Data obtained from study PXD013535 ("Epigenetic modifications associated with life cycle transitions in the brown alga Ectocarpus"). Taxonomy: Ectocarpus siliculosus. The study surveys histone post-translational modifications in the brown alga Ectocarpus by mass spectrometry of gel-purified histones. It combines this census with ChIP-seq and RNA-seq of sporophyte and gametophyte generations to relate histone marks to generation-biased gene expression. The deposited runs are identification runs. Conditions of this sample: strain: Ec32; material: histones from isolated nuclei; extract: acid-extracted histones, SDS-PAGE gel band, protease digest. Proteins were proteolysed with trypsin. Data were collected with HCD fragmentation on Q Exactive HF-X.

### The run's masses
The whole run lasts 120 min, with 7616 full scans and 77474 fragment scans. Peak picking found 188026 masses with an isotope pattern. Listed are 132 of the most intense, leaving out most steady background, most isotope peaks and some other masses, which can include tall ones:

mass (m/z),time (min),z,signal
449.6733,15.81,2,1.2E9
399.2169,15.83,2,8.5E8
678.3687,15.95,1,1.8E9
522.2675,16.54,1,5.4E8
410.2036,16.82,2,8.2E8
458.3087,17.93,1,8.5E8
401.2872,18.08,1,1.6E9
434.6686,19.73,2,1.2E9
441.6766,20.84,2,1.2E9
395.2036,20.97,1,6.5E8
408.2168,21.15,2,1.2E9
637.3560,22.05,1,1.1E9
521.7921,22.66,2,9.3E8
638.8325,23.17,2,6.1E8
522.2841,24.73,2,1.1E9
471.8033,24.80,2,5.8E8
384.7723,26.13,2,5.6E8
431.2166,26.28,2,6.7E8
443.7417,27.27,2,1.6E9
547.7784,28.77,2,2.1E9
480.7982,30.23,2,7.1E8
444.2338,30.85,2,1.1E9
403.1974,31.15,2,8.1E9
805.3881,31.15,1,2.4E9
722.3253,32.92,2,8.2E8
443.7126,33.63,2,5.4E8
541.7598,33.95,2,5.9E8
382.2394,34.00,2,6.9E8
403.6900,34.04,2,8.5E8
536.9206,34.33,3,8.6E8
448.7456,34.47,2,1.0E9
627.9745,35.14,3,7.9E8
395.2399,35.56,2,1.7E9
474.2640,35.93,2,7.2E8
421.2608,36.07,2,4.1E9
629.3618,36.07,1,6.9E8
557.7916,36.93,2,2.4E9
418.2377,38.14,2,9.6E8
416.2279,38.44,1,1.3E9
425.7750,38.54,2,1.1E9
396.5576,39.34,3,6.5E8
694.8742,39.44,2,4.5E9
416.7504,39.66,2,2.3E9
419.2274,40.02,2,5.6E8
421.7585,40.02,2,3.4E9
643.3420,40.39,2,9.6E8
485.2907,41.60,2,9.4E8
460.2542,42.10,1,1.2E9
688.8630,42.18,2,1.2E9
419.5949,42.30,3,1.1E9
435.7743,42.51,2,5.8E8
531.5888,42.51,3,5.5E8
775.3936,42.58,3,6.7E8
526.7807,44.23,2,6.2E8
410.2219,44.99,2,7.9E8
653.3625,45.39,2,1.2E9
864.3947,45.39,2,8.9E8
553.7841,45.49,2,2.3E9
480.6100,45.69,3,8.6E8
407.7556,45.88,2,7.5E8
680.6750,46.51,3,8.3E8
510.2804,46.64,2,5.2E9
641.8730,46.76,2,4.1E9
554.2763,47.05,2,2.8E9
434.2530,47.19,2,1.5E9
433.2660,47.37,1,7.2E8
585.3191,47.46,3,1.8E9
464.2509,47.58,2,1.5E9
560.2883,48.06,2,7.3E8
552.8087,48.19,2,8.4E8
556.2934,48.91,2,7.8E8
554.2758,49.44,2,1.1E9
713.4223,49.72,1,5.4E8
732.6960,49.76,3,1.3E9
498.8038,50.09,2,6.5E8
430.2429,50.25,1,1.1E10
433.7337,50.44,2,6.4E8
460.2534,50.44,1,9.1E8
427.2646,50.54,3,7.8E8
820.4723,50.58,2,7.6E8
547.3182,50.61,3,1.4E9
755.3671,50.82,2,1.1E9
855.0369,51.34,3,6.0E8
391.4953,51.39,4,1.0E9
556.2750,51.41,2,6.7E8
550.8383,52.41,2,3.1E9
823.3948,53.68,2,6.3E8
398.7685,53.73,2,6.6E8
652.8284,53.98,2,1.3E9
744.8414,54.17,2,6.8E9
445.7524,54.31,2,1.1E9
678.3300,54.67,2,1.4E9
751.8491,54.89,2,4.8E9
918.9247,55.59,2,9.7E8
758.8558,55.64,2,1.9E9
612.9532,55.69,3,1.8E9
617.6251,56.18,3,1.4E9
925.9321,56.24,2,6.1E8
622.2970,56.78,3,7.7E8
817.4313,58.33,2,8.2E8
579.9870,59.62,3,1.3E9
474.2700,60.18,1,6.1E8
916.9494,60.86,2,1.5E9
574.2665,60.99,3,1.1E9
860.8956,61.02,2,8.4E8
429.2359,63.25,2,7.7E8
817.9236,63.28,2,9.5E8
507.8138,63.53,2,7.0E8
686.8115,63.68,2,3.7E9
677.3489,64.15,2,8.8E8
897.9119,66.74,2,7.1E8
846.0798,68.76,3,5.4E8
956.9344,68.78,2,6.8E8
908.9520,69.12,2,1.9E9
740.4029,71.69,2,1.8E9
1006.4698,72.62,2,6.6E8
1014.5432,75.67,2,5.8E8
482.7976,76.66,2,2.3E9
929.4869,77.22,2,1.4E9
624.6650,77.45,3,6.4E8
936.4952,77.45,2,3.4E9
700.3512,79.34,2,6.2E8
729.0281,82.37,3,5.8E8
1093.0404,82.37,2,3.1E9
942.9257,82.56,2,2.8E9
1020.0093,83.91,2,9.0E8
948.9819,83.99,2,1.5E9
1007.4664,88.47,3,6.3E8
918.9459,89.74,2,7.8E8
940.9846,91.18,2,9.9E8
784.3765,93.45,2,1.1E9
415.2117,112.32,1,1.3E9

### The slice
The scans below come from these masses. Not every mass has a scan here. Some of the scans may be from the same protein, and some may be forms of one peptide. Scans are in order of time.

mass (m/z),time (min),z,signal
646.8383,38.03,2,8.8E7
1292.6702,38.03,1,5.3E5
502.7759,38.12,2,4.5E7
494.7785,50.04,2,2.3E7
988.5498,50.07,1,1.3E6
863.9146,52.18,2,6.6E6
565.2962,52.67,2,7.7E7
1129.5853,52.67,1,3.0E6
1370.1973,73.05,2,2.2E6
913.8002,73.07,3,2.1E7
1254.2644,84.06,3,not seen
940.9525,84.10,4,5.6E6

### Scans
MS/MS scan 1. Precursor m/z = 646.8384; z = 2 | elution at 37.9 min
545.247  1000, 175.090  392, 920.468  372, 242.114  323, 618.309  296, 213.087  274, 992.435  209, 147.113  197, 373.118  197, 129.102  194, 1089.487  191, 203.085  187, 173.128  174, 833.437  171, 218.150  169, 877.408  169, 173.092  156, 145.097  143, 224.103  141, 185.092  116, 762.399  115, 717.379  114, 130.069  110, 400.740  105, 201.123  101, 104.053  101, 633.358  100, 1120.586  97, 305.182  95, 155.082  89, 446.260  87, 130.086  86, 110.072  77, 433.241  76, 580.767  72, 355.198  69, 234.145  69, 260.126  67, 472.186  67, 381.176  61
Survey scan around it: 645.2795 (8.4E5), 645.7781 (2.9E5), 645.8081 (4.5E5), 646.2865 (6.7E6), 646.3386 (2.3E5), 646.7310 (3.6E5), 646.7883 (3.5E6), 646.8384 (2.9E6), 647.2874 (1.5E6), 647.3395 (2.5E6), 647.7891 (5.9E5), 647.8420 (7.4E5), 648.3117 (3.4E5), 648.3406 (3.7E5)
Assignment: ATSLSAESLQASK (confidence 0.99)
Source protein: Mitochondrial Processing Peptidase beta subunit (MPP, D8LCM5)
Labelled peaks: 129.102 = y1-H2O; 130.086 = y1-NH3; 145.097 = a2; 147.113 = y1; 155.082 = b2-H2O; 173.092 = b2; 234.145 = y2; 242.114 = b3-H2O; 260.126 = b3; 305.182 = y3; 355.198 = b4-H2O; 433.241 = y4; 633.358 = y6; 762.399 = y7; 833.437 = y8; 920.468 = y9; 1120.586 = y11
Looks chimeric with: MAPDC(+57.02)VGDEVAK, charge 2, m/z 646.29; its peaks: 203.085 = b2; 218.150 = y2; 446.260 = y4; 618.309 = y6; 717.379 = y7; 877.408 = y8; 992.435 = y9; 1089.487 = y10

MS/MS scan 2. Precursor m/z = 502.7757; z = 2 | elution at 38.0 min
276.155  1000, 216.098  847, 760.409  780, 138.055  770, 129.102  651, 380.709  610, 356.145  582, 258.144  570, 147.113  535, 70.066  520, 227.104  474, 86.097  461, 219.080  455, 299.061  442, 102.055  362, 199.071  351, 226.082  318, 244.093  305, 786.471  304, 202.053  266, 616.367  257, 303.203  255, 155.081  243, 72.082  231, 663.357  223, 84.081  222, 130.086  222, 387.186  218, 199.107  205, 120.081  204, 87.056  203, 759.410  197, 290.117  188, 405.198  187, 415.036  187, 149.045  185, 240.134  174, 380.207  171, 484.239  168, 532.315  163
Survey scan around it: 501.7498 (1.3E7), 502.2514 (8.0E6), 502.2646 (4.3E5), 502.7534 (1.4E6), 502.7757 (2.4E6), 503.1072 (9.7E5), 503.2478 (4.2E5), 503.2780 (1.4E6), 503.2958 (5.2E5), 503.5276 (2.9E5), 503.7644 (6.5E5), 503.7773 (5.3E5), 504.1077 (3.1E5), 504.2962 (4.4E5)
Assignment: AM(+15.99)AVLADAVK (confidence 0.90)
Source protein: Mitochondrial Processing Peptidase beta subunit (MPP, D8LCM5)
Labelled peaks: 72.082 = imm V; 84.081 = imm K-NH3; 86.097 = imm L/I; 129.102 = y1-H2O; 130.086 = y1-NH3; 147.113 = y1; 155.081 = b2-CH4SO; 219.080 = b2; 290.117 = b3; 616.367 = y6; 786.471 = y8

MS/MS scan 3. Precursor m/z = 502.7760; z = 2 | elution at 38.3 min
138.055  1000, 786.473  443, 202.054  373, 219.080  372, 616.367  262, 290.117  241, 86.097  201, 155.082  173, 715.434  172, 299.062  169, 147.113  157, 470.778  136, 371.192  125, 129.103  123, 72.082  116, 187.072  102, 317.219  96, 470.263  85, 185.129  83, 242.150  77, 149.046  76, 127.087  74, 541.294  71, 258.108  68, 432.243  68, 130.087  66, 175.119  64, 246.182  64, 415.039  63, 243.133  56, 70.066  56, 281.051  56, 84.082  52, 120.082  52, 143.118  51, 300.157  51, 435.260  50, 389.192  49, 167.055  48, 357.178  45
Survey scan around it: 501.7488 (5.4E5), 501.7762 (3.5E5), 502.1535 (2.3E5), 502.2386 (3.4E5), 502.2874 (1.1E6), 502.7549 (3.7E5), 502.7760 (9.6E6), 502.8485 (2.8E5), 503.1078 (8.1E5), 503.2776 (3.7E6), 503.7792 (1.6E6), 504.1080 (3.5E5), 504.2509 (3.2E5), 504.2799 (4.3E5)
Same precursor as scan 2 and at about the same time. Shared peaks include scan 2's b2, b3, y1, y6 and y8.
Assignment: AM(+15.99)AVLADAVK (confidence 0.99)
Source protein: Mitochondrial Processing Peptidase beta subunit (MPP, D8LCM5)
Labelled peaks: 72.082 = imm V; 84.082 = imm K-NH3; 86.097 = imm L/I; 129.103 = y1-H2O; 130.087 = y1-NH3; 147.113 = y1; 155.082 = b2-CH4SO; 185.129 = int(LA); 187.072 = int(AD); 219.080 = b2; 246.182 = y2; 258.108 = int(ADA); 290.117 = b3; 300.157 = int(LAD); 317.219 = y3; 357.178 = int(ADAV); 371.192 = int(LADA); 432.243 = y4; 470.778 = precursor-CH4SO++; 616.367 = y6; 715.434 = y7; 786.473 = y8

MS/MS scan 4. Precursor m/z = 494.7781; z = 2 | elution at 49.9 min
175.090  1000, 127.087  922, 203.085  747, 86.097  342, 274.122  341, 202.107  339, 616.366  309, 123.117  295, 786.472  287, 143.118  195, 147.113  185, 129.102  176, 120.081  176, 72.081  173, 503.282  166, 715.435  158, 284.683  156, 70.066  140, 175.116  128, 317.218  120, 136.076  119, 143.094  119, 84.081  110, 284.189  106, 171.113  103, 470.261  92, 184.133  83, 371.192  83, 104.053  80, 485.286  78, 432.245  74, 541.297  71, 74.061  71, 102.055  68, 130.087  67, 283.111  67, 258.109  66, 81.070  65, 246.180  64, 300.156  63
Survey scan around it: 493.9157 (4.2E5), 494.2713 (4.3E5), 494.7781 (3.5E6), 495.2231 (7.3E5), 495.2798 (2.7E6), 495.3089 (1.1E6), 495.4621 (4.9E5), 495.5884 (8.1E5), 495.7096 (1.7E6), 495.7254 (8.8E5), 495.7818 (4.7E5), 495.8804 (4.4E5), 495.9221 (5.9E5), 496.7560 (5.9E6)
Compared with scan 2, this peptide measures about 16.00 Da lighter. Recurring here: scan 2's y1, y6 and y8. Moved by the same mass: that scan's b2 to 203.085, b3 to 274.122.
Assignment: AMAVLADAVK (confidence 0.99)
Source protein: Mitochondrial Processing Peptidase beta subunit (MPP, D8LCM5)
Labelled peaks: 72.081 = imm V; 84.081 = imm K-NH3; 86.097 = imm L/I; 104.053 = imm M; 129.102 = y1-H2O; 130.087 = y1-NH3; 143.118 = int(AV-CO); 147.113 = y1; 171.113 = int(AV); 175.090 = a2; 203.085 = b2; 246.180 = y2; 258.109 = int(ADA); 274.122 = b3; 300.156 = int(LAD); 317.218 = y3; 371.192 = int(LADA); 432.245 = y4; 503.282 = y5; 616.366 = y6; 715.435 = y7; 786.472 = y8

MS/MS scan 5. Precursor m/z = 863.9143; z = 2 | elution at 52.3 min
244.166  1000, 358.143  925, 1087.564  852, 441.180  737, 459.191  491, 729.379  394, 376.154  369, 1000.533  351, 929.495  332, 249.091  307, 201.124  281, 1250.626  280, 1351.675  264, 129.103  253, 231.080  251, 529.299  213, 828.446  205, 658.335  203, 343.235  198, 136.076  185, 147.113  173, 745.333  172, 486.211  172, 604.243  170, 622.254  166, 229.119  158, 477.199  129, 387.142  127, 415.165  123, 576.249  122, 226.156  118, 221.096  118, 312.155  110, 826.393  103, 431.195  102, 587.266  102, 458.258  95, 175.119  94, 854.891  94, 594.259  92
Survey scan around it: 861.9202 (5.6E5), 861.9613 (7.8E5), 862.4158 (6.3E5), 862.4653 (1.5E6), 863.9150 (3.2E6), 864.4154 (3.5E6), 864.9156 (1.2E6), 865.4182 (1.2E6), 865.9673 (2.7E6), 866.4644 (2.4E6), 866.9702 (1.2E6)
Assignment: EVM(+15.99)TYSATVAEADVPK (confidence 0.99)
Source protein: Mitochondrial Processing Peptidase beta subunit (MPP, D8LCM5)
Labelled peaks: 129.103 = y1-H2O; 136.076 = imm Y; 147.113 = y1; 201.124 = a2; 221.096 = int(M(+15.99)T-CO); 226.156 = y2-H2O; 229.119 = b2; 231.080 = int(M(+15.99)T-H2O); 244.166 = y2; 249.091 = int(M(+15.99)T); 312.155 = b3-CH4SO; 343.235 = y3; 358.143 = b3-H2O; 376.154 = b3; 458.258 = y4; 459.191 = b4-H2O; 477.199 = b4; 529.299 = y5; 622.254 = b5-H2O; 658.335 = y6; 729.379 = y7; 828.446 = y8; 929.495 = y9; 1000.533 = y10; 1087.564 = y11; 1250.626 = y12; 1351.675 = y13

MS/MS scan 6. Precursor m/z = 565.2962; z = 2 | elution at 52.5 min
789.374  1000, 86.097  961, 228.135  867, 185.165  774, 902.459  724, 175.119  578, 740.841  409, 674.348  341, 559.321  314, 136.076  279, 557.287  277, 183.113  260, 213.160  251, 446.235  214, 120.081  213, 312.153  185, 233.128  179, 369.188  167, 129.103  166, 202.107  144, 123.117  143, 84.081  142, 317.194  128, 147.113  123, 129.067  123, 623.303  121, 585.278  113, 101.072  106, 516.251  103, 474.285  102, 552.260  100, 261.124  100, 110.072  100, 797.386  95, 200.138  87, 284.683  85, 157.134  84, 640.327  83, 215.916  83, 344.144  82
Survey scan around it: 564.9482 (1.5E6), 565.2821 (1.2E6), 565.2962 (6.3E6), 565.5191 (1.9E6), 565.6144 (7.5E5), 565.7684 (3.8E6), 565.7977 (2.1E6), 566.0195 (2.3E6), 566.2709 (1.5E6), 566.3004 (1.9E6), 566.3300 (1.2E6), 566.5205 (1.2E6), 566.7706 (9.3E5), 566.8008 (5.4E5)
Assignment: GAVLDDIEAAR (confidence 0.99)
Source protein: Mitochondrial Processing Peptidase beta subunit (MPP, D8LCM5)
Labelled peaks: 86.097 = imm L/I; 101.072 = a2; 129.067 = b2; 175.119 = y1; 185.165 = int(VL-CO); 200.138 = a3; 213.160 = int(VL); 228.135 = b3; 317.194 = y3; 344.144 = int(LDD); 446.235 = y4; 559.321 = y5; 674.348 = y6; 789.374 = y7; 902.459 = y8

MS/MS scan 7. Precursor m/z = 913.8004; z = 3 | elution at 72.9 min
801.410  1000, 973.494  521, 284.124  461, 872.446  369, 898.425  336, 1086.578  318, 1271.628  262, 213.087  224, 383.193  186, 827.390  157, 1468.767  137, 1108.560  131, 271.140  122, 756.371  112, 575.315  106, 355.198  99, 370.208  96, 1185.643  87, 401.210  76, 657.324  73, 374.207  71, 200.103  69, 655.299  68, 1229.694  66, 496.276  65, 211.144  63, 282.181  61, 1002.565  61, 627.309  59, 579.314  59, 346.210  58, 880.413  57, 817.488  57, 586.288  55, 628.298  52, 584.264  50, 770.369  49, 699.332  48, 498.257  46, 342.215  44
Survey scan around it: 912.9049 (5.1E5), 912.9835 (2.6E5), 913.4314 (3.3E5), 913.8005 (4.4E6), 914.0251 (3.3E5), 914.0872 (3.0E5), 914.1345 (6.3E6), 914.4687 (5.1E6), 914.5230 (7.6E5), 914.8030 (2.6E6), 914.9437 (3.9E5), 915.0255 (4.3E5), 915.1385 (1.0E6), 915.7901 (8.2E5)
Assignment: GAAAVQEEAAPLYPDAVLTAPETQQAK (confidence 0.99)
Source protein: Mitochondrial Processing Peptidase beta subunit (MPP, D8LCM5)
Labelled peaks: 200.103 = b3; 211.144 = int(PL); 213.087 = int(PD); 271.140 = b4; 282.181 = int(APL); 284.124 = int(PDA); 342.215 = a5; 346.210 = y3; 370.208 = b5; 374.207 = int(PLY); 383.193 = int(PDAV); 401.210 = y7++; 496.276 = int(PDAVL); 575.315 = y5; 584.264 = int(PETQQ); 586.288 = int(PLYPD); 627.309 = b7; 657.324 = int(PLYPDA); 801.410 = y7; 827.390 = b9; 872.446 = y8; 880.413 = b10-H2O; 898.425 = b10; 973.494 = y9; 1086.578 = y10; 1108.560 = b12; 1185.643 = y11; 1271.628 = b13; 1468.767 = y14

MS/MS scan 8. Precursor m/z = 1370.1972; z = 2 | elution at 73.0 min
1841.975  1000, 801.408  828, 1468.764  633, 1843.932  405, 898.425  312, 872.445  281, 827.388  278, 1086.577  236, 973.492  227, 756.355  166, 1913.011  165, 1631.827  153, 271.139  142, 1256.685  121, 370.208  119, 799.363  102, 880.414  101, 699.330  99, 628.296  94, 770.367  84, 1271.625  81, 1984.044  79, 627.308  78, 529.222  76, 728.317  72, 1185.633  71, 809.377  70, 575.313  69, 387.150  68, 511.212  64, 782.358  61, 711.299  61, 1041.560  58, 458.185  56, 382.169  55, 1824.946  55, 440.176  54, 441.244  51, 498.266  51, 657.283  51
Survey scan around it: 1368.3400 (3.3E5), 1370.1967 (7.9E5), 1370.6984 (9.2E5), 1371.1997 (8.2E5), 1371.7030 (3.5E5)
The same neutral mass as scan 7, at another charge and at about the same time. The peaks in common include scan 7's b10, b13, y5, y7, y8, y9, y10 and y14.
Assignment: GAAAVQEEAAPLYPDAVLTAPETQQAK (confidence 0.99)
Source protein: Mitochondrial Processing Peptidase beta subunit (MPP, D8LCM5)
Labelled peaks: 271.139 = b4; 370.208 = b5; 387.150 = int(QEE); 458.185 = int(QEEA); 498.266 = b6; 575.313 = y5; 627.308 = b7; 756.355 = b8; 801.408 = y7; 809.377 = b9-H2O; 827.388 = b9; 872.445 = y8; 880.414 = b10-H2O; 898.425 = b10; 973.492 = y9; 1086.577 = y10; 1256.685 = y12; 1271.625 = b13; 1468.764 = y14; 1631.827 = y15; 1824.946 = y17-NH3; 1841.975 = y17; 1913.011 = y18; 1984.044 = y19

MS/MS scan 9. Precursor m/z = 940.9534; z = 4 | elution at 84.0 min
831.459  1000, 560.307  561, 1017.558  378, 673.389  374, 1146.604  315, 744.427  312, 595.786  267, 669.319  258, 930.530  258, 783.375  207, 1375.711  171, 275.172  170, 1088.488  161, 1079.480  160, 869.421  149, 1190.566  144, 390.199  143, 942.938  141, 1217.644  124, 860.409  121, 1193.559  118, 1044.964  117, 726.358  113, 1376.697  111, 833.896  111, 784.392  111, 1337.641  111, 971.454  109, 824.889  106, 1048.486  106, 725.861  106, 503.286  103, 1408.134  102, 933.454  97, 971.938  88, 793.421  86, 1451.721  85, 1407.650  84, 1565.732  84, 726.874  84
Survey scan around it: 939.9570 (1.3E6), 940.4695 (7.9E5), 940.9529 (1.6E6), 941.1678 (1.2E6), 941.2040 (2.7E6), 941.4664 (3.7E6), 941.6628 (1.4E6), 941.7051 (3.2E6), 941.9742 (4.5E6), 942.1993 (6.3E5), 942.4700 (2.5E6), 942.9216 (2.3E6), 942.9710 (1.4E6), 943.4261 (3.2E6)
Assignment: LGLM(+15.99)DHLHDAAFLDTAMGM(+31.99)SPLGTAESVSALGLDGAK (confidence 0.50); LGLM(+15.99)DHLHDAAFLDTAM(+31.99)GMSPLGTAESVSALGLDGAK (confidence 0.30)
Source protein: Mitochondrial Processing Peptidase beta subunit (MPP, D8LCM5), if the peptide is right
Labelled peaks, taking the likeliest candidate: 275.172 = y3; 390.199 = y4; 503.286 = y5; 560.307 = y6; 595.786 = b11++; 669.319 = b12++; 673.389 = y7; 725.861 = b13++; 726.358 = b13++ isotope; 744.427 = y8; 783.375 = b14++; 793.421 = y17++; 824.889 = b15-H2O++; 831.459 = y9; 833.896 = b15++; 860.409 = b16-H2O++; 869.421 = b16++; 930.530 = y10; 933.454 = b8; 1017.558 = y11; 1044.964 = b19++; 1048.486 = b9; 1079.480 = b20-H2O++; 1088.488 = b20++; 1146.604 = y12; 1190.566 = b11; 1193.559 = b22++; 1217.644 = y13; 1337.641 = b12; 1375.711 = y15; 1565.732 = b14

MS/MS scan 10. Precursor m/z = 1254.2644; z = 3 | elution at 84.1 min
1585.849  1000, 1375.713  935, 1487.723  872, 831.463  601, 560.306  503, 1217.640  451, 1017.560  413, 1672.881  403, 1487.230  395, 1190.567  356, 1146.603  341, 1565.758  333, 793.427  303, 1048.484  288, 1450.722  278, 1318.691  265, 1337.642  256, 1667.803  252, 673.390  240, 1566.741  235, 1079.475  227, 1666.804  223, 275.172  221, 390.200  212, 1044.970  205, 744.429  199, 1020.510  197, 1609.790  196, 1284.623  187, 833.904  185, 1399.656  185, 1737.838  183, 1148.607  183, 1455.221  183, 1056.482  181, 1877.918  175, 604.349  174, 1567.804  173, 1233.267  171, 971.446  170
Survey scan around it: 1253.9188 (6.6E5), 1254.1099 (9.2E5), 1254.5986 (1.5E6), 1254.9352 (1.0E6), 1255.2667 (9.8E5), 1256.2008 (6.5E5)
Assignment: LGLM(+15.99)DHLHDAAFLDTAMGM(+31.99)SPLGTAESVSALGLDGAK (confidence 0.40); LGLM(+15.99)DHLHDAAFLDTAM(+31.99)GMSPLGTAESVSALGLDGAK (confidence 0.40)
Source protein: Mitochondrial Processing Peptidase beta subunit (MPP, D8LCM5), if the peptide is right
Labelled peaks, taking the likeliest candidate: 275.172 = y3; 390.200 = y4; 560.306 = y6; 673.390 = y7; 744.429 = y8; 793.427 = y17++; 831.463 = y9; 833.904 = b15++; 1017.560 = y11; 1044.970 = b19++; 1048.484 = b9; 1079.475 = b20-H2O++; 1146.603 = y12; 1190.567 = b11; 1217.640 = y13; 1318.691 = y14; 1337.642 = b12; 1375.713 = y15; 1450.722 = b13; 1565.758 = b14; 1585.849 = y17; 1666.804 = b15; 1667.803 = b15 isotope; 1672.881 = y18; 1737.838 = b16

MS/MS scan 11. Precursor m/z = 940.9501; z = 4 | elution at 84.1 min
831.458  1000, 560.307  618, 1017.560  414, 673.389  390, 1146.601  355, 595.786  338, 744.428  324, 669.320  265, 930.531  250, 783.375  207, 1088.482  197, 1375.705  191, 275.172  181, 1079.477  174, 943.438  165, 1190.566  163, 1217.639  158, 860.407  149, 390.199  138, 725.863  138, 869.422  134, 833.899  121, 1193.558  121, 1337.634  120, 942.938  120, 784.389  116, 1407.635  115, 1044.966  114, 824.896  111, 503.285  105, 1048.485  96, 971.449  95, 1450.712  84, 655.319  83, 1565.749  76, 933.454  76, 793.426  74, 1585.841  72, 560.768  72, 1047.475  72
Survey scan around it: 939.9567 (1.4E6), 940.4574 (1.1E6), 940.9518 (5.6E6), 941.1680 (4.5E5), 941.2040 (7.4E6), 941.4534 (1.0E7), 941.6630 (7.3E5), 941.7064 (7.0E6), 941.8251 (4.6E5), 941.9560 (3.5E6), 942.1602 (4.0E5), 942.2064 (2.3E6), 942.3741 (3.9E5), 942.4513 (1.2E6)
Assignment: LGLM(+15.99)DHLHDAAFLDTAMGM(+31.99)SPLGTAESVSALGLDGAK (confidence 0.45); LGLM(+15.99)DHLHDAAFLDTAM(+31.99)GMSPLGTAESVSALGLDGAK (confidence 0.35)
Source protein: Mitochondrial Processing Peptidase beta subunit (MPP, D8LCM5), if the peptide is right
Labelled peaks, taking the likeliest candidate: 275.172 = y3; 390.199 = y4; 503.285 = y5; 560.307 = y6; 595.786 = b11++; 669.320 = b12++; 673.389 = y7; 725.863 = b13++; 744.428 = y8; 783.375 = b14++; 793.426 = y17++; 824.896 = b15-H2O++; 831.458 = y9; 833.899 = b15++; 860.407 = b16-H2O++; 869.422 = b16++; 930.531 = y10; 933.454 = b8; 1017.560 = y11; 1044.966 = b19++; 1048.485 = b9; 1079.477 = b20-H2O++; 1088.482 = b20++; 1146.601 = y12; 1190.566 = b11; 1193.558 = b22++; 1217.639 = y13; 1337.634 = b12; 1375.705 = y15; 1450.712 = b13; 1565.749 = b14; 1585.841 = y17

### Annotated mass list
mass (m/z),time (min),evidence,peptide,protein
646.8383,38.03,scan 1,ATSLSAESLQASK,MPP
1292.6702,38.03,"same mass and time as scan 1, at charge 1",ATSLSAESLQASK,MPP
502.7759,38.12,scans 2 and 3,AM(+15.99)AVLADAVK,MPP
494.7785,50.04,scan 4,AMAVLADAVK,MPP
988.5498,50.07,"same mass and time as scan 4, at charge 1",AMAVLADAVK,MPP
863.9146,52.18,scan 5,EVM(+15.99)TYSATVAEADVPK,MPP
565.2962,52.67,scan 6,GAVLDDIEAAR,MPP
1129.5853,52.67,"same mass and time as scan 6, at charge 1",GAVLDDIEAAR,MPP
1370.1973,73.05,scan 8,GAAAVQEEAAPLYPDAVLTAPETQQAK,MPP
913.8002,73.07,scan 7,GAAAVQEEAAPLYPDAVLTAPETQQAK,MPP
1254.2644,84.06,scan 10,LGLM(+15.99)DHLHDAAFLDTAMGM(+31.99)SPLGTAESVSALGLDGAK (only a guess),"MPP, if the peptide is right"
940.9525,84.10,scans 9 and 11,LGLM(+15.99)DHLHDAAFLDTAMGM(+31.99)SPLGTAESVSALGLDGAK (only a guess),"MPP, if the peptide is right"

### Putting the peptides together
- Scans 1, 2, 3, 4, 5, 6, 7 and 8: 5 peptides of Mitochondrial Processing Peptidase beta subunit (MPP, D8LCM5). These scans cover residues 35-61 and 128-177 of its 482 residues. Scans 9, 10 and 11 may belong here too.